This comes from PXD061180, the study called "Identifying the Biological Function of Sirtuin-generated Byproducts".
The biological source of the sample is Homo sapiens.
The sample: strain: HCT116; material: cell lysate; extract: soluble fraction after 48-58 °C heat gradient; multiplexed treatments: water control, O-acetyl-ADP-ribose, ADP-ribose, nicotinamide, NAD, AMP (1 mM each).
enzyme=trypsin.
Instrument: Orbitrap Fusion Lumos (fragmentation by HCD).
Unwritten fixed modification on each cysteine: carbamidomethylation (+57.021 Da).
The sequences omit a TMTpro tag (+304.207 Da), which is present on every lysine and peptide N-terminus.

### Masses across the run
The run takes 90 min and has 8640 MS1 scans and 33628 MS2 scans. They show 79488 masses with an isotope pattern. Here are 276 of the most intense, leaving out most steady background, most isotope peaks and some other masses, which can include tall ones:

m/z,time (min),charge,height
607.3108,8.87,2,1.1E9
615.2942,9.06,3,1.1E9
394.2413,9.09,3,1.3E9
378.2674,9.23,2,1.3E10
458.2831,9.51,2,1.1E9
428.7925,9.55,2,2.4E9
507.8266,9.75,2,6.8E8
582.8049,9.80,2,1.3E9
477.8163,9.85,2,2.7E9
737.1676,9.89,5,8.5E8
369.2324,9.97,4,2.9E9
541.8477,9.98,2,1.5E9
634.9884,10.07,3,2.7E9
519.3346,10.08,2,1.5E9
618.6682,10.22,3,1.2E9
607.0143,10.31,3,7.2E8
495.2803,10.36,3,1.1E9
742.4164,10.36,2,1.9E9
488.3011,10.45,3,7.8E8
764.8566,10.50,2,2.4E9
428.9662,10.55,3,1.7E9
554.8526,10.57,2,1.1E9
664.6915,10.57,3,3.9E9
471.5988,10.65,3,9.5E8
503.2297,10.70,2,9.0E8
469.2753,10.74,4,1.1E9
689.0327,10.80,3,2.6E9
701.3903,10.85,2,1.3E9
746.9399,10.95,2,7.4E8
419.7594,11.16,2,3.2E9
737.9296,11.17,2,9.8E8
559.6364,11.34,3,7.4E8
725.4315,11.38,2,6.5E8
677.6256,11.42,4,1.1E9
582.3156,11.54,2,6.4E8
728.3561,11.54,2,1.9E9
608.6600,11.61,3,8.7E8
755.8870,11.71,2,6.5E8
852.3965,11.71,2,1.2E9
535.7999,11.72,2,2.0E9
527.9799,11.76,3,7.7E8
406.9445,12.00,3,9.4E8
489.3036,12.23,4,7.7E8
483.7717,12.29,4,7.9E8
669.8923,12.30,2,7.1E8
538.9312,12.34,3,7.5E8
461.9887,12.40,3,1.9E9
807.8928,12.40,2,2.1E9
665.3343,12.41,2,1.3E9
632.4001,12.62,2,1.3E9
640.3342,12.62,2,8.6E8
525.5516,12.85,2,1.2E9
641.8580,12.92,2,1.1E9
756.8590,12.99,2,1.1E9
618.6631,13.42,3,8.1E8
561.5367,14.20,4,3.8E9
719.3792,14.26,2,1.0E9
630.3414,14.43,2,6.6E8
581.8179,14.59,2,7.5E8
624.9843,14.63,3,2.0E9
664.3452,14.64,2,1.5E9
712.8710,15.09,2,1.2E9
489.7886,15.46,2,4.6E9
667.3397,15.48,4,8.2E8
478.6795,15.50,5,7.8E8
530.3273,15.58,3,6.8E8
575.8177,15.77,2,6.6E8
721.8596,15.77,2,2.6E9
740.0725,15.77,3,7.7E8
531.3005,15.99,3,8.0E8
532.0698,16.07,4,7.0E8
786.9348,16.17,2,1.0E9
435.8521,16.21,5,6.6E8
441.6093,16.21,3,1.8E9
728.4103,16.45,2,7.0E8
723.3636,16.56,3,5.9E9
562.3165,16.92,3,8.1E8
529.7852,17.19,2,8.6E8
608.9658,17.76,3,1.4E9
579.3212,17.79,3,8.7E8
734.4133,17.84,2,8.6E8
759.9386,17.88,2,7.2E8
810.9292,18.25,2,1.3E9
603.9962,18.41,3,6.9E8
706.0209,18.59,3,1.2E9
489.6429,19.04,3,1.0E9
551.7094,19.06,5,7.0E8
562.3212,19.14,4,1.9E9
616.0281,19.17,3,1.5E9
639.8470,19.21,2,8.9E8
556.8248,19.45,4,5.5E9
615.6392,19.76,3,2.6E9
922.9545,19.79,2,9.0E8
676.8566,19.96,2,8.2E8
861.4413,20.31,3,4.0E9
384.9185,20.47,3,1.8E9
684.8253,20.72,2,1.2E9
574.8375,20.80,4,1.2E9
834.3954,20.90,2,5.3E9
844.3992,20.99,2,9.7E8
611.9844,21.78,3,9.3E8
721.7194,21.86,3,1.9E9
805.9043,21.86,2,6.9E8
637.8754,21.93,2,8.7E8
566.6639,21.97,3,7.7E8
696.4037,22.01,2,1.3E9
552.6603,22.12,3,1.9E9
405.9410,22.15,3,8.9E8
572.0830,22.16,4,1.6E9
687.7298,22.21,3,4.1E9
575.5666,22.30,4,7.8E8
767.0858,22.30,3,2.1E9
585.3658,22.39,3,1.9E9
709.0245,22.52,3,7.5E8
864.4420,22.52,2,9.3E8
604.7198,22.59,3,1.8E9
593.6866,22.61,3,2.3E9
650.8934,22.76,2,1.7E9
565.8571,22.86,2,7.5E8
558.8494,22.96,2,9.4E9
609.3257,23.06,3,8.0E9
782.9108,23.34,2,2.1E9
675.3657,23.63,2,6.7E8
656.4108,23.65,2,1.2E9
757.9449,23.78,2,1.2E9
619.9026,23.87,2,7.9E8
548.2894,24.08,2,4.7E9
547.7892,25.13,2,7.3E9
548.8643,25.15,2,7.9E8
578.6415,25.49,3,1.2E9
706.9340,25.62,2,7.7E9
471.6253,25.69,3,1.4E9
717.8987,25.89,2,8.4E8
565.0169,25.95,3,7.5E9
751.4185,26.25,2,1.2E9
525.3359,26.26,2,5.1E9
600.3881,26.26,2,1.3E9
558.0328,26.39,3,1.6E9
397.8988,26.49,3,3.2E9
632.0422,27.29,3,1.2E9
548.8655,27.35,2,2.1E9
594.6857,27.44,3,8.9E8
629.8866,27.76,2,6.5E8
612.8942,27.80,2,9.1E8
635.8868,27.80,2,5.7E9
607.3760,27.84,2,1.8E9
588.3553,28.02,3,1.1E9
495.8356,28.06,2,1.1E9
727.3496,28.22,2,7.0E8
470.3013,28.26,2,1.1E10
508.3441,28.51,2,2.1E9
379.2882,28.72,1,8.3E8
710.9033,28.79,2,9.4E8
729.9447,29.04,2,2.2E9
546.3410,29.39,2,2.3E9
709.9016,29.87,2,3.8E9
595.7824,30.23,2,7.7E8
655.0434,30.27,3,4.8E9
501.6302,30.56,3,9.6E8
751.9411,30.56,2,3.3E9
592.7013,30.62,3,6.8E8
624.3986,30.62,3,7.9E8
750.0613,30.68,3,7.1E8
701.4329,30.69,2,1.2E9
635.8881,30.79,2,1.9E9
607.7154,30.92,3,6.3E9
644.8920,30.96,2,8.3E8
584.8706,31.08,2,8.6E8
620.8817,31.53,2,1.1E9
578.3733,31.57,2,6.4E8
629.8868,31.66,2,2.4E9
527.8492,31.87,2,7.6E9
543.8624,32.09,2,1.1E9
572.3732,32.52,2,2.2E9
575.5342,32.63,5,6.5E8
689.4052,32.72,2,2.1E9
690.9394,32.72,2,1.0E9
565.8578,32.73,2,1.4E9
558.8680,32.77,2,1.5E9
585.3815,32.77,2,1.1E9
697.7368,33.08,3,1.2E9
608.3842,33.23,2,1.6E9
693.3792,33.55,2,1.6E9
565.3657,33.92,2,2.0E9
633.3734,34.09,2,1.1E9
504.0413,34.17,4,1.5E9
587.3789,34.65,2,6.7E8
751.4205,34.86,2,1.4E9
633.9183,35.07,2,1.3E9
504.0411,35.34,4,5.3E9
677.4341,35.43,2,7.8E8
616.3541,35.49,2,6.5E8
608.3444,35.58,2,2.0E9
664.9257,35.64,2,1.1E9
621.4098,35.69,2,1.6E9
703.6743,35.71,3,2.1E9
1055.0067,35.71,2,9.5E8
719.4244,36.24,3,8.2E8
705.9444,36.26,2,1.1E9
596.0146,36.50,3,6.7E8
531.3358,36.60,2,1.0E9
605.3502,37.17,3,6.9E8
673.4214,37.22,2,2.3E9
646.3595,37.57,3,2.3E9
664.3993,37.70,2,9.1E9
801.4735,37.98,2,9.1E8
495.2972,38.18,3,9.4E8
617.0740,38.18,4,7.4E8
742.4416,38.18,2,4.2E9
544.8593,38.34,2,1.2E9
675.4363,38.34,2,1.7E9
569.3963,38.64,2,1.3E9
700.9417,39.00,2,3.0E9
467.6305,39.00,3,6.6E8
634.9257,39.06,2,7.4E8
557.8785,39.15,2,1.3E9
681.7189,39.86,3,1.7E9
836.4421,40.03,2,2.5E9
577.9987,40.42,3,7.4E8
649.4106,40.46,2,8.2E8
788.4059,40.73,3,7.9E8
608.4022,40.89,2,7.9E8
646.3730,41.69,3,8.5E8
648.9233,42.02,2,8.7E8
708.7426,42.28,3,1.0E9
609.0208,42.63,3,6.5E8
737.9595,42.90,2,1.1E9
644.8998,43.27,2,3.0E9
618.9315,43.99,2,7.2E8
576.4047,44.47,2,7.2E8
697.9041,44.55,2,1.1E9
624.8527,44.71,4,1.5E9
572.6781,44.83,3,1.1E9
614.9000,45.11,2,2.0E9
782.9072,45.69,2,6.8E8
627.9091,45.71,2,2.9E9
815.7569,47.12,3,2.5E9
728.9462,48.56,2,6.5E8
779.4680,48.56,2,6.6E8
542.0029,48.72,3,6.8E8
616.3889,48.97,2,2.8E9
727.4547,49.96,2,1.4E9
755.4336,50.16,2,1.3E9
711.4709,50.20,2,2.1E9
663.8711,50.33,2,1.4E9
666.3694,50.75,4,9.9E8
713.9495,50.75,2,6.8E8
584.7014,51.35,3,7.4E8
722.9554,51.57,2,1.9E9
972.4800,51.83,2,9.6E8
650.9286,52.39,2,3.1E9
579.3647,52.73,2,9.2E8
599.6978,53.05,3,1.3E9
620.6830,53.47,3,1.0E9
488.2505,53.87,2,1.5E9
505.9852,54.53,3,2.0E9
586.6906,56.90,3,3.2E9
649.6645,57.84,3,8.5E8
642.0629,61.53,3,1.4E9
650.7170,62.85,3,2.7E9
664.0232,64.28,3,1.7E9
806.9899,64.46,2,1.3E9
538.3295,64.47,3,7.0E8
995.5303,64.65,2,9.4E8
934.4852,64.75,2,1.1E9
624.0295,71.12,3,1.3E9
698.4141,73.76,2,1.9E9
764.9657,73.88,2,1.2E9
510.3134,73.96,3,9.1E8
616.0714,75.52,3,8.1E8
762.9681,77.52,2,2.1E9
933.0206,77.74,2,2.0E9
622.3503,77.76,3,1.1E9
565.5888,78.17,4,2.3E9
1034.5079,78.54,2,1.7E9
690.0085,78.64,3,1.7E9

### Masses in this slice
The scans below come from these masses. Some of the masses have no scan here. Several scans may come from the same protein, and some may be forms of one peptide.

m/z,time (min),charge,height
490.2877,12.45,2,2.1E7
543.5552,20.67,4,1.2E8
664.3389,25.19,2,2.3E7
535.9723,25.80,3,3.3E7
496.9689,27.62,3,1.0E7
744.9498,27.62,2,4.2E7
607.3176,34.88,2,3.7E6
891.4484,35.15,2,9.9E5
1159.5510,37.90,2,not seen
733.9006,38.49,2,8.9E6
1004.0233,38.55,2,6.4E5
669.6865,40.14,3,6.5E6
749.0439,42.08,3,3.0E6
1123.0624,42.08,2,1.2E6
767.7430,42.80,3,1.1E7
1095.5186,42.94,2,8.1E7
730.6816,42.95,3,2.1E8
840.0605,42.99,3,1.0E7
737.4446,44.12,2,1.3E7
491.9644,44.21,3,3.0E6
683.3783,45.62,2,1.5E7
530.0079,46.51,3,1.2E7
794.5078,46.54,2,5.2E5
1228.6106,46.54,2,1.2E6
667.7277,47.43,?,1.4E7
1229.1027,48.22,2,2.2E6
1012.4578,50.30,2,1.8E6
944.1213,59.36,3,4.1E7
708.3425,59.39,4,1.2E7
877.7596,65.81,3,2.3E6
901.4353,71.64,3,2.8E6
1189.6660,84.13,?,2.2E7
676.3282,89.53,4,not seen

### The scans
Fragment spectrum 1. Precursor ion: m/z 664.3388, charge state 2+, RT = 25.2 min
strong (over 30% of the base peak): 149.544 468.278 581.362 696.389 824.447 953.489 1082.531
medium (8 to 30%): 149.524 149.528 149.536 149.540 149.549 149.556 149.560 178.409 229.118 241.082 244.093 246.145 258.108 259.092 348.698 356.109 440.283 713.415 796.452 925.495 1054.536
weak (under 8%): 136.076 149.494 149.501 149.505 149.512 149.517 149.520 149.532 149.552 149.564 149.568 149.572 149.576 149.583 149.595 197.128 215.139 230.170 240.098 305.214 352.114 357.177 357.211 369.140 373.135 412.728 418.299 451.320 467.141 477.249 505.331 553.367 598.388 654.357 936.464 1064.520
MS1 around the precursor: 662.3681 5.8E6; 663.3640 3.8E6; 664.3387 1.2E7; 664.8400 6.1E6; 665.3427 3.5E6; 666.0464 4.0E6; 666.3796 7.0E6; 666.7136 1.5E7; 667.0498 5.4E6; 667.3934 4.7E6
Assignment: YIDQEELN
Confidence: 0.99
Fragment assignments: imm Y = 136.076; y2-NH3 = 229.118; internal QE-H2O = 240.098; internal EE-H2O = 241.082; internal DQ = 244.093; y2 = 246.145; internal QE = 258.108; internal EE = 259.092; whole tag = 305.214; y3-H2O = 357.177; internal DQE = 373.135; a1 = 440.283; b1 = 468.278; a2 = 553.367; b2 = 581.362; b3 = 696.389; a4 = 796.452; b4 = 824.447; a5 = 925.495; b5-NH3 = 936.464; b5 = 953.489; a6 = 1054.536; b6-H2O = 1064.520; b6 = 1082.531

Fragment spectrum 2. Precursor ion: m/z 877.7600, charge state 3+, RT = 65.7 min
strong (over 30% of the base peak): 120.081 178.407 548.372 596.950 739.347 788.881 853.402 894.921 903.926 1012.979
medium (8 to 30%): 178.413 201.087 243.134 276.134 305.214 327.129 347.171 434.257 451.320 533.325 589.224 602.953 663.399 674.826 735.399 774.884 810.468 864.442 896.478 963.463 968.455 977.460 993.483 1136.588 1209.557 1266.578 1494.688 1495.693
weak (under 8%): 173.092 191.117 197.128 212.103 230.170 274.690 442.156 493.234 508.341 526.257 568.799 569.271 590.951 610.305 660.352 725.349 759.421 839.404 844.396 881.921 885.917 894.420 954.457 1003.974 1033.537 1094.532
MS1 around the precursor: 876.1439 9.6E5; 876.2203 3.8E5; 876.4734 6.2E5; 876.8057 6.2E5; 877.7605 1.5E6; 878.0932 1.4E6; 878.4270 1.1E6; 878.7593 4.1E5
Assignment: PEEVHHGEEEVETFAFQAEI
Confidence: 0.99
Fragment assignments: imm F = 120.081; internal AE-CO = 173.092; internal AE = 201.087; y2-H2O = 243.134; internal FQ = 276.134; whole tag = 305.214; internal AFQ = 347.171; b8++ = 610.305; b3 = 660.352; b9++ = 674.826; b10++ = 739.347; b4 = 759.421; b11++ = 788.881; b12-H2O++ = 844.396; b12++ = 853.402; b13-H2O++ = 894.921; b5 = 896.478; b13++ = 903.926; b14-H2O++ = 968.455; b14++ = 977.460; b15-H2O++ = 1003.974; b15++ = 1012.979; b6 = 1033.537; y11-NH3 = 1266.578

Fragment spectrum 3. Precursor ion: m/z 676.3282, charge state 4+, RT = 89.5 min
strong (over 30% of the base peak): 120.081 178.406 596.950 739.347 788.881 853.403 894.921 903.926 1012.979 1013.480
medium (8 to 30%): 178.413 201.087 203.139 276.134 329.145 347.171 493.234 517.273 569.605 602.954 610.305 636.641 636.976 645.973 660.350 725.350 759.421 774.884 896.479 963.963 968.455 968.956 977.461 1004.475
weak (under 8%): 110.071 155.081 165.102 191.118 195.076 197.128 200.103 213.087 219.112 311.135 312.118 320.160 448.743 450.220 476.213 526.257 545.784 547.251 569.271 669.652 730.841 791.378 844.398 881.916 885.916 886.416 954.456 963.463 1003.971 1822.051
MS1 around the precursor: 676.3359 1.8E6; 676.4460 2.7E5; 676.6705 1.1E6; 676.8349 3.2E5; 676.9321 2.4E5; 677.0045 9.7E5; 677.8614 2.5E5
Against scan 2, this peptide measures about 71.03 Da heavier. Recurring here: that scan's b5, b8++, b10++, b11++, b12++, b13++, b14++ and b15++.
Assignment: PEEVHHGEEEVETFAFQAEIA
Confidence: 0.99
Fragment assignments: imm H = 110.071; imm F = 120.081; internal FA-CO = 191.118; internal QA = 200.103; internal AE = 201.087; y2 = 203.139; internal FA = 219.112; internal FQ = 276.134; internal QAE-H2O = 311.135; internal TFA = 320.160; internal QAE = 329.145; internal AFQ = 347.171; b5++ = 448.743; b9+++ = 450.220; internal FQAE = 476.213; b10+++ = 493.234; b6++ = 517.273; b11+++ = 526.257; b7++ = 545.784; b12+++ = 569.271; b12+++ isotope = 569.605; b13+++ = 602.954; b8++ = 610.305; b3 = 660.350; b10++ = 739.347; b4 = 759.421; b11++ = 788.881; b12-H2O++ = 844.398; b12++ = 853.403; b13-H2O++ = 894.921; b5 = 896.479; b13++ = 903.926; b14-H2O++ = 968.455; b14-H2O++ isotope = 968.956; b14++ = 977.461; b15-H2O++ = 1003.971; b15++ = 1012.979; b15++ isotope = 1013.480

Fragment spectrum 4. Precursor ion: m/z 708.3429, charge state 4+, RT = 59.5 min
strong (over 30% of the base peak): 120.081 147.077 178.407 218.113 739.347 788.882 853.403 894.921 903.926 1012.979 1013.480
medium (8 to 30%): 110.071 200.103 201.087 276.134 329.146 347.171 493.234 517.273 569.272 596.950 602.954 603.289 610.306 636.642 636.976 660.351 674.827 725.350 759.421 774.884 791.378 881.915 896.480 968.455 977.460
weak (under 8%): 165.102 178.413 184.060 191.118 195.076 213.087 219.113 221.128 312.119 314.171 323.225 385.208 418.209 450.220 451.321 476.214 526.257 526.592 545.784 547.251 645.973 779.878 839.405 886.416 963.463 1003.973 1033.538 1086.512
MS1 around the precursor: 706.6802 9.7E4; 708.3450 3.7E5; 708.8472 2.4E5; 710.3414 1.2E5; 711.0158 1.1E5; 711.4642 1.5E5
Against scan 3, this peptide measures about 128.06 Da heavier. The peaks in common include that scan's b11++, b11+++, b12++, b12+++, b13++, b13+++, b14++ and b15++.
Assignment: PEEVHHGEEEVETFAFQAEIAQ
Confidence: 0.99
Fragment assignments: imm H = 110.071; imm F = 120.081; y1 = 147.077; internal FA-CO = 191.118; y2-H2O = 200.103; y2-NH3 = 201.087; y2 = 218.113; internal FA = 219.113; internal FQ = 276.134; y3-NH3 = 314.171; internal QAE = 329.146; internal AFQ = 347.171; internal AEIA = 385.208; internal AFQA = 418.209; b9+++ = 450.220; internal FQAE = 476.214; b10+++ = 493.234; b6++ = 517.273; b11+++ = 526.257; b11+++ isotope = 526.592; b7++ = 545.784; b12+++ = 569.272; b13+++ = 602.954; b13+++ isotope = 603.289; b8++ = 610.306; b3 = 660.351; b9++ = 674.827; b10++ = 739.347; b4 = 759.421; b11-H2O++ = 779.878; b11++ = 788.882; b12++ = 853.403; b13-H2O++ = 894.921; b5 = 896.480; b13++ = 903.926; b14-H2O++ = 968.455; b14++ = 977.460; b15-H2O++ = 1003.973; b15++ = 1012.979; b15++ isotope = 1013.480; b6 = 1033.538; b16++ = 1086.512

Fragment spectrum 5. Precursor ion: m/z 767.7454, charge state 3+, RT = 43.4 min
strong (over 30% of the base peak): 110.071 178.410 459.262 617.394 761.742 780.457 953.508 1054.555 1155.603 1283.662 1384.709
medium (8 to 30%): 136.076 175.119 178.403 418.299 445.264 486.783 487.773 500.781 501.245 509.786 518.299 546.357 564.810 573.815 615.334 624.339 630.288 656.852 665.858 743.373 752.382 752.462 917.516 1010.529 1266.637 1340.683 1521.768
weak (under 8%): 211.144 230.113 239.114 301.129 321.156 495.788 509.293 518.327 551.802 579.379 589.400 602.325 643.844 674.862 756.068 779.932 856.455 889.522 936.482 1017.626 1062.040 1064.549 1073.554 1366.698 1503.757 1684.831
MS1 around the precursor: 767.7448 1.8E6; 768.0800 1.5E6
Assignment: LQAYHTQTTPLIEYYR
Confidence: 0.99
Fragment assignments: imm H = 110.071; imm Y = 136.076; y1 = 175.119; internal PL = 211.144; internal TQ = 230.113; internal HT = 239.114; internal YH = 301.129; y2-NH3 = 321.156; b1 = 418.299; b5++ = 459.262; b6-H2O++ = 500.781; y3 = 501.245; b6++ = 509.786; b2 = 546.357; b7-H2O++ = 564.810; b7++ = 573.815; a3 = 589.400; b8-H2O++ = 615.334; b3 = 617.394; b8++ = 624.339; y4 = 630.288; b9-H2O++ = 665.858; b9++ = 674.862; y5 = 743.373; y12-H2O++ = 752.382; a4 = 752.462; precursor-H2O+++ = 761.742; b11++ = 779.932; b4 = 780.457; y6 = 856.455; a5 = 889.522; b5 = 917.516; y7-NH3 = 936.482; y7 = 953.508; y8 = 1054.555; y9 = 1155.603; y10-NH3 = 1266.637; y10 = 1283.662; y11-H2O = 1366.698; y11 = 1384.709; y12-H2O = 1503.757; y12 = 1521.768; y13 = 1684.831

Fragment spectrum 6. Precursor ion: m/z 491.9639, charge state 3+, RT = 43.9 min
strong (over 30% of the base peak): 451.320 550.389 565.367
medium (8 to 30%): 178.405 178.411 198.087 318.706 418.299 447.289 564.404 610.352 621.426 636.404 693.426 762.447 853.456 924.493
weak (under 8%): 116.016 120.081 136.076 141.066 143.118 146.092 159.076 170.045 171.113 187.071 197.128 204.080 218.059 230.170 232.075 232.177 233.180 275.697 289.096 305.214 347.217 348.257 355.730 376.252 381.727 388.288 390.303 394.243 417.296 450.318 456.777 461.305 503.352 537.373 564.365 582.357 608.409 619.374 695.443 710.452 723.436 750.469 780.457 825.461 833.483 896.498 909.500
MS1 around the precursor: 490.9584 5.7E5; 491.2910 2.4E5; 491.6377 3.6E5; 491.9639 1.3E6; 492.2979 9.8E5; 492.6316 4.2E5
Assignment: LFAGCAVK
Confidence: 0.99
Fragment assignments: imm F = 120.081; internal AV-CO = 143.118; internal AV = 171.113; internal CA-CO = 204.080; internal GC = 218.059; internal CA = 232.075; y2++ = 275.697; internal AGC = 289.096; whole tag = 305.214; a1 = 390.303; b1 = 418.299; y1 = 451.320; a2 = 537.373; y2 = 550.389; b2 = 565.367; a3 = 608.409; y3 = 621.426; b3 = 636.404; b4 = 693.426; a5 = 825.461; b5 = 853.456; a6 = 896.498; b6 = 924.493

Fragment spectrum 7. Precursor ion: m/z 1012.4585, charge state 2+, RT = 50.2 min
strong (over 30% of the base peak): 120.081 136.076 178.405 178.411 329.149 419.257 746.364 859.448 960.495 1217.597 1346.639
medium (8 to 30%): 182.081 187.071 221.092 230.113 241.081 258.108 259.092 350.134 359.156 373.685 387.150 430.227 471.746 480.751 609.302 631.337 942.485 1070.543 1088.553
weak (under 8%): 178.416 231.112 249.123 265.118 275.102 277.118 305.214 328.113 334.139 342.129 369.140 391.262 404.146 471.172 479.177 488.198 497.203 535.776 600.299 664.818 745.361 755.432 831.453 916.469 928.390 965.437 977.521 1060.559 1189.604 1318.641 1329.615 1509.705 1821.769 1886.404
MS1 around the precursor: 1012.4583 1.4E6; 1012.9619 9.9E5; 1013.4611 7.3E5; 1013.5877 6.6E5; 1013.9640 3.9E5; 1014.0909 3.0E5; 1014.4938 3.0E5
Assignment: NPDDITQEEYGEFY
Confidence: 0.99
Fragment assignments: imm F = 120.081; imm Y = 136.076; y1 = 182.081; internal GE = 187.071; internal YG = 221.092; internal TQ = 230.113; internal EE-H2O = 241.081; internal EF-CO = 249.123; internal QE = 258.108; internal EE = 259.092; internal EF = 277.118; whole tag = 305.214; internal PDD = 328.113; y2 = 329.149; internal GEF = 334.139; internal EYG = 350.134; internal TQE = 359.156; internal QEE-H2O = 369.140; internal QEE = 387.150; a1 = 391.262; b1 = 419.257; internal EEYG = 479.177; internal TQEE = 488.198; y4-H2O = 497.203; b3 = 631.337; b4 = 746.364; a5 = 831.453; b5 = 859.448; b6-H2O = 942.485; b6 = 960.495; a7 = 1060.559; b7-H2O = 1070.543; b7 = 1088.553; a8 = 1189.604; b8 = 1217.597; a9 = 1318.641; b9-NH3 = 1329.615; b9 = 1346.639; b10 = 1509.705

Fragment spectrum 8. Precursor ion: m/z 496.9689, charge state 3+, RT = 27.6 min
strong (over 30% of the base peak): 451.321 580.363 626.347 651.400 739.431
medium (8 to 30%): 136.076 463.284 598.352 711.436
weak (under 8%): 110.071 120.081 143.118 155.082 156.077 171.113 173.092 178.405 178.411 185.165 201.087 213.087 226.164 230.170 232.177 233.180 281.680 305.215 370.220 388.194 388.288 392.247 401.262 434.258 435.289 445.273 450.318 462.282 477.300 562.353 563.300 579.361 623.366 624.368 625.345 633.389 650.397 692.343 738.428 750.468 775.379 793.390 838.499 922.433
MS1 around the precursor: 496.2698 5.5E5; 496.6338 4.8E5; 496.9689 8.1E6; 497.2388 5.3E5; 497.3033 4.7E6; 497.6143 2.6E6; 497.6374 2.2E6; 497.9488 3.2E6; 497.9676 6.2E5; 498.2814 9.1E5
Assignment: SAYLVAEK
Confidence: 0.99
Fragment assignments: imm Y = 136.076; internal VA-CO = 143.118; internal VA = 171.113; internal AE-CO = 173.092; internal AE = 201.087; y1++ = 226.164; y2-H2O++ = 281.680; whole tag = 305.215; b1 = 392.247; a2 = 435.289; b2-H2O = 445.273; y1 = 451.321; b2 = 463.284; y2-H2O = 562.353; y2 = 580.363; a3 = 598.352; b3 = 626.347; y3-H2O = 633.389; y3 = 651.400; a4 = 711.436; b4 = 739.431; y4 = 750.468; b5 = 838.499

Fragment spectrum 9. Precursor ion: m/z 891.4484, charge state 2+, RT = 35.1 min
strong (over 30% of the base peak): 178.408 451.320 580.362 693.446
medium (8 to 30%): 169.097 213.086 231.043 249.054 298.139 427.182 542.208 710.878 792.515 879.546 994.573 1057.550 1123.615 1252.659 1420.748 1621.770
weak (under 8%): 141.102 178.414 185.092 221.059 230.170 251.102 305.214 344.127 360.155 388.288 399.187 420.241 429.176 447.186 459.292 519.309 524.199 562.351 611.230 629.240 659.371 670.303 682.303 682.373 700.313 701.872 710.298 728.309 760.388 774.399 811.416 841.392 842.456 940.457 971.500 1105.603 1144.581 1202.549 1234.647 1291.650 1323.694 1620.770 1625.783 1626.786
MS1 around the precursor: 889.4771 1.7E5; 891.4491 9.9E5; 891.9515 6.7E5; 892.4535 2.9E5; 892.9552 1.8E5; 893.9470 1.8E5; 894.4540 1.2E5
Assignment: DVYEEFDEK
Confidence: 0.90
Fragment assignments: whole tag = 305.214; b1 = 420.241; y1 = 451.320; b2 = 519.309; y2-H2O = 562.351; y2 = 580.362; b3 = 682.373; b4 = 811.416; y4 = 842.456; b5 = 940.457; y5 = 971.500; b7 = 1202.549

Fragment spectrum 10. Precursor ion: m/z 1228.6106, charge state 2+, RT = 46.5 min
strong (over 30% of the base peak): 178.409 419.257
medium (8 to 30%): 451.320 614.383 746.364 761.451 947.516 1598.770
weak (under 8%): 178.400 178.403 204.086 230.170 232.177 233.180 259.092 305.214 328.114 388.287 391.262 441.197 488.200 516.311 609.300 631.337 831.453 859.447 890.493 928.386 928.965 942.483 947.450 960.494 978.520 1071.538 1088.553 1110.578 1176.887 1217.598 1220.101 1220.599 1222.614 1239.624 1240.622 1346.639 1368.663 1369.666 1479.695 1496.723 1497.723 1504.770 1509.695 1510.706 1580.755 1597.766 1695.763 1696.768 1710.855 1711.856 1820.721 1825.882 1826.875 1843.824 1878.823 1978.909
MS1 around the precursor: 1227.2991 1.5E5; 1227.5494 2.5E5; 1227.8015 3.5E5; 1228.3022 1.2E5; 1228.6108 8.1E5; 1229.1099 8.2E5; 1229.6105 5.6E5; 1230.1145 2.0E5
Compared with scan 7, the neutral mass is about 432.30 Da heavier. Recurring here: that scan's b3, b4, b5, b6, b7, b8, b9 and b10. Shifted by that mass: that scan's y1 to 614.383 (y2 here), y2 to 761.451 (y3 here).
Assignment: NPDDITQEEYGEFYK
Confidence: 0.99
Fragment assignments: internal EE = 259.092; whole tag = 305.214; internal PDD = 328.114; a1 = 391.262; b1 = 419.257; internal PDDI = 441.197; y1 = 451.320; internal TQEE = 488.200; b2 = 516.311; y2 = 614.383; b3 = 631.337; b4 = 746.364; y3 = 761.451; a5 = 831.453; b5 = 859.447; y4 = 890.493; b6-H2O = 942.483; y5 = 947.516; b6 = 960.494; b7 = 1088.553; y6 = 1110.578; b8 = 1217.598; precursor-NH3++ = 1220.101; precursor-NH3++ isotope = 1220.599; y7 = 1239.624; b9 = 1346.639; y8 = 1368.663; y9-NH3 = 1479.695; y9 = 1496.723; b10 = 1509.695; b10 isotope = 1510.706; y10-NH3 = 1580.755; y10 = 1597.766; b12 = 1695.763; y11 = 1710.855; y12 = 1825.882

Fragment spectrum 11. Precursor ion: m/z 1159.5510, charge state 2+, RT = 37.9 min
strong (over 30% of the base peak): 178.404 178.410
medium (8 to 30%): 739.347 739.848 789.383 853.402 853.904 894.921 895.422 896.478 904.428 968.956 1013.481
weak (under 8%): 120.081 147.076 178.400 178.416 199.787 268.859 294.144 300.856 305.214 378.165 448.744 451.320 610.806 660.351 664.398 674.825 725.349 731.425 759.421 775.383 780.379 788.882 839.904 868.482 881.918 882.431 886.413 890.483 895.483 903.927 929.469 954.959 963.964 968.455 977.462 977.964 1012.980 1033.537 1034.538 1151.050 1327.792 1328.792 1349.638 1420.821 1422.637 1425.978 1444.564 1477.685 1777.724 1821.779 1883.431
Relative to scan 2, this peptide measures about 313.17 Da lighter. Shared peaks include scan 2's b6, b9++, b10++, b11++, b12++, b13++, b14++ and b15++.
Assignment: PEEVHHGEEEVETFAFQ
Confidence: 0.99
Fragment assignments: imm F = 120.081; y1 = 147.076; y2 = 294.144; whole tag = 305.214; internal ETF = 378.165; b3 = 660.351; b9++ = 674.825; a4 = 731.425; b10++ = 739.347; b10++ isotope = 739.848; b4 = 759.421; b11++ = 788.882; b11++ isotope = 789.383; b12++ = 853.402; b12++ isotope = 853.904; a5 = 868.482; b13-H2O++ = 894.921; b5 = 896.478; b13++ = 903.927; b14-H2O++ = 968.455; b14++ = 977.462; b14++ isotope = 977.964; b15++ = 1012.980; b6 = 1033.537; b6 isotope = 1034.538; b10 = 1477.685

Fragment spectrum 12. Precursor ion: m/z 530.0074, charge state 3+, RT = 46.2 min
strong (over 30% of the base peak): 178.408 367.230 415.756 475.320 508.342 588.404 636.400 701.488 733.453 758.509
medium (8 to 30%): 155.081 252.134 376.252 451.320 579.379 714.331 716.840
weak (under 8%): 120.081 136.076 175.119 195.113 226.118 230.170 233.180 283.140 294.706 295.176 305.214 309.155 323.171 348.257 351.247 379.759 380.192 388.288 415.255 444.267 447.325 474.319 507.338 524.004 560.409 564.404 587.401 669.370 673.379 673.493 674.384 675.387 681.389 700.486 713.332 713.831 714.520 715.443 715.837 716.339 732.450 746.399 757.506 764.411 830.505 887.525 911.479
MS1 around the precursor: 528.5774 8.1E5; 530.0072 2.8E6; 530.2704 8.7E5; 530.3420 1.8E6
Assignment: AVLLGPPGAGK
Confidence: 0.99
Fragment assignments: internal GP = 155.081; internal PP = 195.113; internal PGA = 226.118; internal GPP = 252.134; internal PGAG = 283.140; whole tag = 305.214; internal GPPG = 309.155; internal PPGA = 323.171; a1 = 348.257; y5++ = 367.230; b1 = 376.252; internal PPGAG = 380.192; y6++ = 415.756; y7++ = 444.267; a2 = 447.325; y1 = 451.320; b2 = 475.320; y2 = 508.342; precursor-H2O+++ = 524.004; a3 = 560.409; y3 = 579.379; b3 = 588.404; y4 = 636.400; a4 = 673.493; b4 = 701.488; y5 = 733.453; b5 = 758.509; y6 = 830.505; y7 = 887.525

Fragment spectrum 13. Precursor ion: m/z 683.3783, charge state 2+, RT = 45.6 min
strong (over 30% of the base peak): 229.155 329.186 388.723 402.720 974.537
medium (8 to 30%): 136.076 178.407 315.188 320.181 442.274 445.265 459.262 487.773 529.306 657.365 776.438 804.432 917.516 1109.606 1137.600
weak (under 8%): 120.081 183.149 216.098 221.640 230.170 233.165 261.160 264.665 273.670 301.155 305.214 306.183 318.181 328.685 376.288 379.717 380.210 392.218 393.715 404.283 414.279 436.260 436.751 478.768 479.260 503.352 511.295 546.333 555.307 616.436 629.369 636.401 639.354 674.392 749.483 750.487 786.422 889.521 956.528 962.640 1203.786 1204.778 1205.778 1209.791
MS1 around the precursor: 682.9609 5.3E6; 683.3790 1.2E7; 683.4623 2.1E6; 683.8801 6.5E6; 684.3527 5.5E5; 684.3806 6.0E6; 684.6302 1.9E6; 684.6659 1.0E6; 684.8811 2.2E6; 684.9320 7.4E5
Assignment: HSQFIGYPI
Confidence: 0.50
Next best: HSQFLGYPI 0.50
These differ only by I and L, which have the same mass.
Fragment assignments (first sequence): imm F = 120.081; imm Y = 136.076; internal SQ = 216.098; y2 = 229.155; internal FI-CO = 233.165; internal FI = 261.160; whole tag = 305.214; internal FIG = 318.181; y3 = 392.218; b4-H2O++ = 393.715; b4++ = 402.720; a1 = 414.279; b1 = 442.274; b5++ = 459.262; b6-H2O++ = 478.768; b6-NH3++ = 479.260; b6++ = 487.773; b2-H2O = 511.295; b2 = 529.306; a3 = 629.369; b3-H2O = 639.354; b3 = 657.365; a4 = 776.438; b4-H2O = 786.422; b4 = 804.432; a5 = 889.521; b5 = 917.516; b6-H2O = 956.528; b6 = 974.537; a7 = 1109.606; b7 = 1137.600

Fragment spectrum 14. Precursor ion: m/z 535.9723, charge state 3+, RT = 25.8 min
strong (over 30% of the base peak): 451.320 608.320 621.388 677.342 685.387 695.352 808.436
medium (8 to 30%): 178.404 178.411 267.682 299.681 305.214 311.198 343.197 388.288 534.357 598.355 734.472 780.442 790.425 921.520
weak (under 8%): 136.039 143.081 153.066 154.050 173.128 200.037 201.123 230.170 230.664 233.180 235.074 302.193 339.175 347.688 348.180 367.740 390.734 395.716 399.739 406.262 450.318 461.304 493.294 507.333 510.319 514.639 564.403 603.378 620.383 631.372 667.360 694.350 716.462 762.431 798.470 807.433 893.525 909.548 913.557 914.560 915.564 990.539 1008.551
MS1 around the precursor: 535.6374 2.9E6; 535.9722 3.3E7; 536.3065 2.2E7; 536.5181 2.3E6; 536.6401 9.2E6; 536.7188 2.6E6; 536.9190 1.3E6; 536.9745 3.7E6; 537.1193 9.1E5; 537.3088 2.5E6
Assignment: TSDSLLSM[+15.9949]K
Confidence: 0.99
Fragment assignments: internal SL-CO = 173.128; internal SL = 201.123; internal SM[+15.9949] = 235.074; y2-CH4SO++ = 267.682; y2++ = 299.681; whole tag = 305.214; y3-CH4SO++ = 311.198; y3++ = 343.197; y4-CH4SO++ = 367.740; y4-H2O++ = 390.734; y4++ = 399.739; b1 = 406.262; y1 = 451.320; b2 = 493.294; precursor-CH4SO+++ = 514.639; y2-CH4SO = 534.357; y2 = 598.355; b3 = 608.320; y3-CH4SO = 621.388; a4 = 667.360; b4-H2O = 677.342; y3 = 685.387; b4 = 695.352; y4-CH4SO = 734.472; a5 = 780.442; b5-H2O = 790.425; y4 = 798.470; b5 = 808.436; a6 = 893.525; b6 = 921.520; b7-H2O = 990.539; b7 = 1008.551

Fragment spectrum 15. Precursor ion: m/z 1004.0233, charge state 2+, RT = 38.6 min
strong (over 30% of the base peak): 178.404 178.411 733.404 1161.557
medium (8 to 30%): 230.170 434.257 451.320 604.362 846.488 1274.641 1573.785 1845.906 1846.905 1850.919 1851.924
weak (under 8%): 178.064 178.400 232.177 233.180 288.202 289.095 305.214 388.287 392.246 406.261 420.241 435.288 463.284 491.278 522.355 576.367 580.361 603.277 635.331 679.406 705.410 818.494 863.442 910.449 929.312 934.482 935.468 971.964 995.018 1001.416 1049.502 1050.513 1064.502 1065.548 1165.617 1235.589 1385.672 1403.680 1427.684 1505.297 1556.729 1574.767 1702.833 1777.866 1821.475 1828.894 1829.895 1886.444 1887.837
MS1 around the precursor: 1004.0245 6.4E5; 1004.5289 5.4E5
Assignment: EGLELPED[-18.0106]EEEK
Confidence: 0.45
Next best: EGLELPEDE[-18.0106]EEK 0.20; EGLELPEDEE[-18.0106]EK 0.20
Too few site-determining ions to place the modification firmly.
Fragment assignments (first sequence): whole tag = 305.214; a1 = 406.261; b1 = 434.257; y1 = 451.320; a2 = 463.284; b2 = 491.278; a3 = 576.367; y2 = 580.361; b3 = 604.362; a4 = 705.410; b4 = 733.404; a5 = 818.494; b5 = 846.488; y5 = 935.468; precursor-H2O++ = 995.018; y6 = 1064.502; y7 = 1161.557; y8 = 1274.641; y9-H2O = 1385.672; y9 = 1403.680; b10 = 1427.684; b11 = 1556.729; y11 = 1573.785

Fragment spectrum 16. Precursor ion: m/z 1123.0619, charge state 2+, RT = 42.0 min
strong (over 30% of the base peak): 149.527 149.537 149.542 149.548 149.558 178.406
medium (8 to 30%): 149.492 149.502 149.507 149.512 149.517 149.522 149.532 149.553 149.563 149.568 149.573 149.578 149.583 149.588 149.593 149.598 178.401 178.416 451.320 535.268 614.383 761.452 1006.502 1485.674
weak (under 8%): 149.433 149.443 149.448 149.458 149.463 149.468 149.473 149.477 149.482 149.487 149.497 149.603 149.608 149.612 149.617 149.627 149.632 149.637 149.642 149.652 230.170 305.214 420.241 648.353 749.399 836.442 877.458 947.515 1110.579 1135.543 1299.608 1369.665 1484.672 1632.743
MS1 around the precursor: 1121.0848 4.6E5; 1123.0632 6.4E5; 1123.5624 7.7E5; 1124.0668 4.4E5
Compared with scan 10, this peptide measures about 211.10 Da lighter. Recurring here: that scan's y1, y2, y3, y5 and y6. Moved by the same mass: scan 10's b3 to 420.241 (b1 here), b4 to 535.268 (b2 here), b5 to 648.353 (b3 here), b6 to 749.399 (b4 here), b7 to 877.458 (b5 here).
Assignment: DDITQEEYGEFYK
Confidence: 0.90
Fragment assignments: whole tag = 305.214; b1 = 420.241; y1 = 451.320; b2 = 535.268; y2 = 614.383; b3 = 648.353; b4 = 749.399; y3 = 761.452; b5 = 877.458; y5 = 947.515; b6 = 1006.502; y6 = 1110.579; b7 = 1135.543; b10 = 1484.672; b10 isotope = 1485.674

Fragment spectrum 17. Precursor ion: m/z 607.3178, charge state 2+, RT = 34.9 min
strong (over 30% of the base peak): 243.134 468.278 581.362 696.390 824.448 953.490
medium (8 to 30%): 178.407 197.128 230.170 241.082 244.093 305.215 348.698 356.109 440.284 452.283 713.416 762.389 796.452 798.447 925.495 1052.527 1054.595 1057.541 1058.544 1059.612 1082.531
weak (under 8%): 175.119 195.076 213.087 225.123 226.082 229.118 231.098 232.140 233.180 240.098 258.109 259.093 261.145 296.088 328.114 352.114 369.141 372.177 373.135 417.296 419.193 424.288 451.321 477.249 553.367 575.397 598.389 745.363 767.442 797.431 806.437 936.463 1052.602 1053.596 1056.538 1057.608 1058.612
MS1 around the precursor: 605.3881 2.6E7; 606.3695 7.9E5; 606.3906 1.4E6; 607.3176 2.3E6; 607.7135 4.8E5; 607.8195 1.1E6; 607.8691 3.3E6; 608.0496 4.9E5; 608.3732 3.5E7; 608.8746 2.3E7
Against scan 1, this peptide measures about 114.04 Da lighter. Recurring here: scan 1's b1, b2, b3, b4, b5 and b6.
Assignment: YIDQEEL
Confidence: 0.99
Fragment assignments: internal ID = 229.118; internal EE-CO = 231.098; internal QE-H2O = 240.098; internal EE-H2O = 241.082; y2-H2O = 243.134; internal DQ = 244.093; internal QE = 258.109; internal EE = 259.093; y2 = 261.145; whole tag = 305.215; y3-H2O = 372.177; internal DQE = 373.135; a1 = 440.284; b1 = 468.278; a2 = 553.367; b2 = 581.362; b3 = 696.390; a4 = 796.452; b4-H2O = 806.437; b4 = 824.448; a5 = 925.495; b5-NH3 = 936.463; b5 = 953.490; b6 = 1082.531

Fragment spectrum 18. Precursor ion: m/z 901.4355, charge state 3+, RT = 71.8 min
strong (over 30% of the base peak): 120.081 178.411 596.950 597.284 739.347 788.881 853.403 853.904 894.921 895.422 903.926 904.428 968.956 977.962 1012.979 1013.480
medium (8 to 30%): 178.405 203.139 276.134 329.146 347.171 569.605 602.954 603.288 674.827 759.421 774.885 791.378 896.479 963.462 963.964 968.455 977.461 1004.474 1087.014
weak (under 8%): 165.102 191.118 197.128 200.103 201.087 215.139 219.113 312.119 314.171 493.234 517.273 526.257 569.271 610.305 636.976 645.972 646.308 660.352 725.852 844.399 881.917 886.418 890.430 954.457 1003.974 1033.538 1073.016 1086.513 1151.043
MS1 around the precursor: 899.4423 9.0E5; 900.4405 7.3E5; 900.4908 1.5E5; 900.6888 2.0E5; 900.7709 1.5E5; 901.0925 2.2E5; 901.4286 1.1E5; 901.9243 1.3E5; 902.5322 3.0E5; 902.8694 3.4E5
The same neutral mass as scan 3, at another charge, but 18 min earlier. Shared peaks include scan 3's b8++, b10++, b11++, b12++, b13++, b14++, b15++ and y2.
Assignment: PEEVHHGEEEVETFAFQAEIA
Confidence: 0.99
Fragment assignments: imm F = 120.081; internal FA-CO = 191.118; internal QA = 200.103; internal AE = 201.087; y2 = 203.139; internal FA = 219.113; internal FQ = 276.134; y3-H2O = 314.171; internal QAE = 329.146; internal AFQ = 347.171; b6++ = 517.273; b8++ = 610.305; b3 = 660.352; b9++ = 674.827; b10++ = 739.347; b4 = 759.421; b11++ = 788.881; b12-H2O++ = 844.399; b12++ = 853.403; b12++ isotope = 853.904; b13-H2O++ = 894.921; b13-H2O++ isotope = 895.422; b5 = 896.479; b13++ = 903.926; b13++ isotope = 904.428; b14-H2O++ = 968.455; b14-H2O++ isotope = 968.956; b14++ = 977.461; b14++ isotope = 977.962; b15-H2O++ = 1003.974; b15-H2O++ isotope = 1004.474; b15++ = 1012.979; b15++ isotope = 1013.480; b6 = 1033.538; b16++ = 1086.513; b16++ isotope = 1087.014

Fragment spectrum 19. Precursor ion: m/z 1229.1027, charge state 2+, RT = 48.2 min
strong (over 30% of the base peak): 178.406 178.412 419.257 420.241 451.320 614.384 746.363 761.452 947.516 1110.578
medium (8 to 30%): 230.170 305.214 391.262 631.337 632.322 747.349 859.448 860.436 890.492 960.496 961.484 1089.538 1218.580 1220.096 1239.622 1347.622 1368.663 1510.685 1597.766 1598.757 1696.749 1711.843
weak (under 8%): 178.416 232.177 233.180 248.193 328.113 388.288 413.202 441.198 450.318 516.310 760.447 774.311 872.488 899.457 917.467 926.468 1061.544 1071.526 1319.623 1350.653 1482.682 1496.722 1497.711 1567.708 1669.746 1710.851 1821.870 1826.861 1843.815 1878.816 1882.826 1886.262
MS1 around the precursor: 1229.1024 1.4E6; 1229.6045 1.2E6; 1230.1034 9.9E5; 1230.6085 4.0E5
Relative to scan 10, the neutral mass is about 0.98 Da heavier. The peaks in common include that scan's y1, y2, y3, y4, y5, y6, y7 and y8. Moved by the same mass: that scan's b7 to 1089.538, b8 to 1218.580, b9 to 1347.622, b10 to 1510.685, b12 to 1696.749.
Assignment: NPDDITQ[+0.9840]EEYGEFYK
Confidence: 0.98
Fragment assignments: whole tag = 305.214; internal PDD = 328.113; a1 = 391.262; b1 = 419.257; internal PDDI = 441.198; y1 = 451.320; b2 = 516.310; y2 = 614.384; b3 = 631.337; b4 = 746.363; y3 = 761.452; b5 = 859.448; y4-H2O = 872.488; y4 = 890.492; y5 = 947.516; b6 = 960.496; a7 = 1061.544; b7-H2O = 1071.526; b7 = 1089.538; y6 = 1110.578; b8 = 1218.580; precursor-H2O++ = 1220.096; y7 = 1239.622; a9 = 1319.623; b9 = 1347.622; y8-H2O = 1350.653; y8 = 1368.663; a10 = 1482.682; y9 = 1497.711; b10 = 1510.685; b11 = 1567.708; y10 = 1598.757; b12 = 1696.749; y11 = 1711.843; y12 = 1826.861; b13 = 1843.815

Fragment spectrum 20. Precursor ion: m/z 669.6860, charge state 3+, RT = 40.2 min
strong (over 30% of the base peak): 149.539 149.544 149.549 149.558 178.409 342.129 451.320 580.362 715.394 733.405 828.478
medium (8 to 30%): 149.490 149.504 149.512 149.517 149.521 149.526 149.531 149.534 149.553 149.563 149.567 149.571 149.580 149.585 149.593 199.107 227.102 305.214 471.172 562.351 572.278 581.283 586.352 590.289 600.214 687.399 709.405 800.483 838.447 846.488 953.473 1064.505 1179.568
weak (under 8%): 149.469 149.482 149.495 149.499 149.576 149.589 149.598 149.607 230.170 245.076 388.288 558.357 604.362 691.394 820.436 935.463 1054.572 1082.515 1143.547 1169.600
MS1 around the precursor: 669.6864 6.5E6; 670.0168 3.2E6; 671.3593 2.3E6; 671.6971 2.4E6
Assignment: E[-18.0106]GLELPEDEEEK
Confidence: 0.45
Next best: EGLE[-18.0106]LPEDEEEK 0.40
Too few site-determining ions to place the modification firmly.
Fragment assignments (first sequence): whole tag = 305.214; internal PED = 342.129; y1 = 451.320; internal PEDE = 471.172; a3 = 558.357; y2-H2O = 562.351; y2 = 580.362; y7-H2O++ = 581.283; b3 = 586.352; y7++ = 590.289; internal PEDEE = 600.214; a4 = 687.399; y3-H2O = 691.394; y3 = 709.405; b4 = 715.394; a5 = 800.483; y4-H2O = 820.436; b5 = 828.478; y4 = 838.447; y5-H2O = 935.463; y5 = 953.473; b7 = 1054.572; y6-H2O = 1064.505; y6 = 1082.515; b8 = 1169.600; y7 = 1179.568

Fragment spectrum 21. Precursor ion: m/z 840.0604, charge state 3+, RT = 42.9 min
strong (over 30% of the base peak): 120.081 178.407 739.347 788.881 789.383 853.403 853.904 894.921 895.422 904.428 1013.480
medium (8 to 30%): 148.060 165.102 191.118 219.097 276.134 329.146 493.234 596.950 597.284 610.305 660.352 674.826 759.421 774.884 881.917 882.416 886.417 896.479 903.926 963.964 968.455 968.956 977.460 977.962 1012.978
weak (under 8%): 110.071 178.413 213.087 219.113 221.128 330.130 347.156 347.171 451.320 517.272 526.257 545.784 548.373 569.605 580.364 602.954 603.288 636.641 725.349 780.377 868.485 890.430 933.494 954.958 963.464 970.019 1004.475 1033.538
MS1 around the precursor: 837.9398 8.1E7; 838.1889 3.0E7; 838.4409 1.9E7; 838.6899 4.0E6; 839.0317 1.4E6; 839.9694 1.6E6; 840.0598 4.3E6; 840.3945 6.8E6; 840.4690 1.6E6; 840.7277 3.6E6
Compared with scan 2, this peptide measures about 113.10 Da lighter. Shared peaks include that scan's b8++, b9++, b10++, b11++, b12++, b13++, b14++ and b15++.
Assignment: PEEVHHGEEEVETFAFQAE
Confidence: 0.99
Fragment assignments: imm H = 110.071; imm F = 120.081; y1 = 148.060; internal FA-CO = 191.118; y2 = 219.097; internal FA = 219.113; internal FQ = 276.134; y3-H2O = 329.146; y3-NH3 = 330.130; y3 = 347.156; internal AFQ = 347.171; b6++ = 517.272; b7++ = 545.784; b8++ = 610.305; b3 = 660.352; b9++ = 674.826; b10++ = 739.347; b4 = 759.421; b11++ = 788.881; b11++ isotope = 789.383; b12++ = 853.403; b12++ isotope = 853.904; a5 = 868.485; b13-H2O++ = 894.921; b13-H2O++ isotope = 895.422; b5 = 896.479; b13++ = 903.926; b13++ isotope = 904.428; b14-H2O++ = 968.455; b14-H2O++ isotope = 968.956; b14++ = 977.460; b15++ = 1012.978; b15++ isotope = 1013.480; b6 = 1033.538

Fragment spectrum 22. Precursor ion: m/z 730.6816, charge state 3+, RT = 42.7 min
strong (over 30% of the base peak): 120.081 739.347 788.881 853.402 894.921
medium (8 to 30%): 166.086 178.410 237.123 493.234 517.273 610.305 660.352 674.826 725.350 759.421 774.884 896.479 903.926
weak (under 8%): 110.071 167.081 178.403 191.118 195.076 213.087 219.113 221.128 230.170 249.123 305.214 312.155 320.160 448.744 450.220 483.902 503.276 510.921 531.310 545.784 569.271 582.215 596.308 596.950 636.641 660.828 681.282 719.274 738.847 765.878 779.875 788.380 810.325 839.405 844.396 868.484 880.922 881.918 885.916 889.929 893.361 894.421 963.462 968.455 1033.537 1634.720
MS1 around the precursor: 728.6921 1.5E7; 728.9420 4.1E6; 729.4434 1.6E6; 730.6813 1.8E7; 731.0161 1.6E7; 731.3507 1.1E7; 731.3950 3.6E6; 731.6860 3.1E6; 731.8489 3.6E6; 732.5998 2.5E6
Relative to scan 11, the neutral mass is about 128.06 Da lighter. Shared peaks include scan 11's b4, b5, b6, b9++, b10++, b11++, b12++ and b13++. Shifted by that mass: scan 11's y2 to 166.086 (y1 here).
Assignment: PEEVHHGEEEVETFAF
Confidence: 0.99
Fragment assignments: imm H = 110.071; imm F = 120.081; y1 = 166.086; y2-H2O = 219.113; internal TF-CO = 221.128; y2 = 237.123; internal TF = 249.123; whole tag = 305.214; internal TFA = 320.160; b5++ = 448.744; b6++ = 517.273; b2 = 531.310; b7++ = 545.784; b8++ = 610.305; b3 = 660.352; b9++ = 674.826; b10++ = 739.347; b4 = 759.421; b11-H2O++ = 779.875; b11++ = 788.881; b12-H2O++ = 844.396; b12++ = 853.402; a5 = 868.484; b13-H2O++ = 894.921; b5 = 896.479; b13++ = 903.926; b14-H2O++ = 968.455; b6 = 1033.537

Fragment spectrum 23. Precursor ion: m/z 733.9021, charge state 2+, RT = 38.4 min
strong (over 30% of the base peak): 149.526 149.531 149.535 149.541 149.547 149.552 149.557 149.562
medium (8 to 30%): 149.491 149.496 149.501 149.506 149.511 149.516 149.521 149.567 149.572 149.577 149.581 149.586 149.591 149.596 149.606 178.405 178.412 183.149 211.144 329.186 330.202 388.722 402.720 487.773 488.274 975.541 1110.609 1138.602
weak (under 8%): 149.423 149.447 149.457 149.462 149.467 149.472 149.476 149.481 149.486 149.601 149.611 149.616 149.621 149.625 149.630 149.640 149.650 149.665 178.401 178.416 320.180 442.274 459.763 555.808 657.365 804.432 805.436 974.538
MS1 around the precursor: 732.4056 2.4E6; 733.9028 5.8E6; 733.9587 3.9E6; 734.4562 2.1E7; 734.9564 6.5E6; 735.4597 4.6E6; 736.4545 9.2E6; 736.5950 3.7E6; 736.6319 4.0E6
Assignment: HSQFIGYPIT
Confidence: 0.35
Next best: HSQFLGYPIT 0.35
These differ only by I and L, which have the same mass.
Fragment assignments (first sequence): y3 = 330.202; b1 = 442.274; b6++ = 487.773; b3 = 657.365; b4 = 804.432; b6 = 974.538

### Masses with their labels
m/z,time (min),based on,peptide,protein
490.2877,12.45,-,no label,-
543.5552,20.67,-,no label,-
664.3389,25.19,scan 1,YIDQEELN,HSP90AB1 (or a close relative)
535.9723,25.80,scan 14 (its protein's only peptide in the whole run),TSDSLLSM[+15.9949]K,FANCI (rests on one peptide)
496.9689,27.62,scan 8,SAYLVAEK,HSP90AB1 (or a close relative)
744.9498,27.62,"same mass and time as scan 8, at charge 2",SAYLVAEK,HSP90AB1 (or a close relative)
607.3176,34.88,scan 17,YIDQEEL,HSP90AB1 (or a close relative)
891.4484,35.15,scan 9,DVYEEFDEK,POLA1
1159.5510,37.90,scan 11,PEEVHHGEEEVETFAFQ,HSP90AB1 (or a close relative)
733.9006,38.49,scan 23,HSQFIGYPIT (only a guess),"HSP90AB1 (or a close relative), if the peptide is right"
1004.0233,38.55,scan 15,EGLELPED[-18.0106]EEEK (site uncertain),HSP90AB1 (or a close relative)
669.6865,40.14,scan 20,E[-18.0106]GLELPEDEEEK (site uncertain),HSP90AB1 (or a close relative)
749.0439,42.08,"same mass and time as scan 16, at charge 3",DDITQEEYGEFYK,HSP90AB1
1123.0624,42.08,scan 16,DDITQEEYGEFYK,HSP90AB1
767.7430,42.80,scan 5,LQAYHTQTTPLIEYYR,AK2
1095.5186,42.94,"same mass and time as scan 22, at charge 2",PEEVHHGEEEVETFAF,HSP90AB1 (or a close relative)
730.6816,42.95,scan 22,PEEVHHGEEEVETFAF,HSP90AB1 (or a close relative)
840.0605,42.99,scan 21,PEEVHHGEEEVETFAFQAE,HSP90AB1 (or a close relative)
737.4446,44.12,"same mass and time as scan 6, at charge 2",LFAGCAVK,POLA1
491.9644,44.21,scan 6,LFAGCAVK,POLA1
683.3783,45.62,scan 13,HSQFIGYPI (I or L uncertain),HSP90AB1 (or a close relative)
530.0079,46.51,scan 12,AVLLGPPGAGK,AK2
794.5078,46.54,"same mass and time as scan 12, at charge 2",AVLLGPPGAGK,AK2
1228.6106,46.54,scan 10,NPDDITQEEYGEFYK,HSP90AB1
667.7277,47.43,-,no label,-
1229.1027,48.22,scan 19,NPDDITQ[+0.9840]EEYGEFYK,HSP90AB1
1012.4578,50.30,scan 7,NPDDITQEEYGEFY,HSP90AB1
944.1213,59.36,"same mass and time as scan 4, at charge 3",PEEVHHGEEEVETFAFQAEIAQ,HSP90AB1 (or a close relative)
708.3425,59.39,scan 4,PEEVHHGEEEVETFAFQAEIAQ,HSP90AB1 (or a close relative)
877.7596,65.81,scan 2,PEEVHHGEEEVETFAFQAEI,HSP90AB1 (or a close relative)
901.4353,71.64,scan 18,PEEVHHGEEEVETFAFQAEIA,HSP90AB1 (or a close relative)
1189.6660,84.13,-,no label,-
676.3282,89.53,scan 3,PEEVHHGEEEVETFAFQAEIA,HSP90AB1 (or a close relative)

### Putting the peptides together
- Scans 1, 2, 3, 4, 7, 8, 10, 11, 13, 15, 16, 17, 18, 19, 20, 21 and 22: 14 peptides of Heat shock protein HSP 90-beta (HSP90AB1, P08238). These scans cover residues 2-23, 135-142, 205-213, 276-283, 292-306 and 539-550 of its 724 residues. 11 of the peptides could also come from a close relative. Scan 23 may belong here too.
- Scans 5 and 12: 2 peptides of Adenylate kinase 2, mitochondrial (AK2, P54819). These scans cover residues 18-28 and 187-202 of its 239 residues.
- Scans 6 and 9: 2 peptides of DNA polymerase alpha catalytic subunit (POLA1, P09884). These scans cover residues 412-420 and 1454-1461 of its 1462 residues.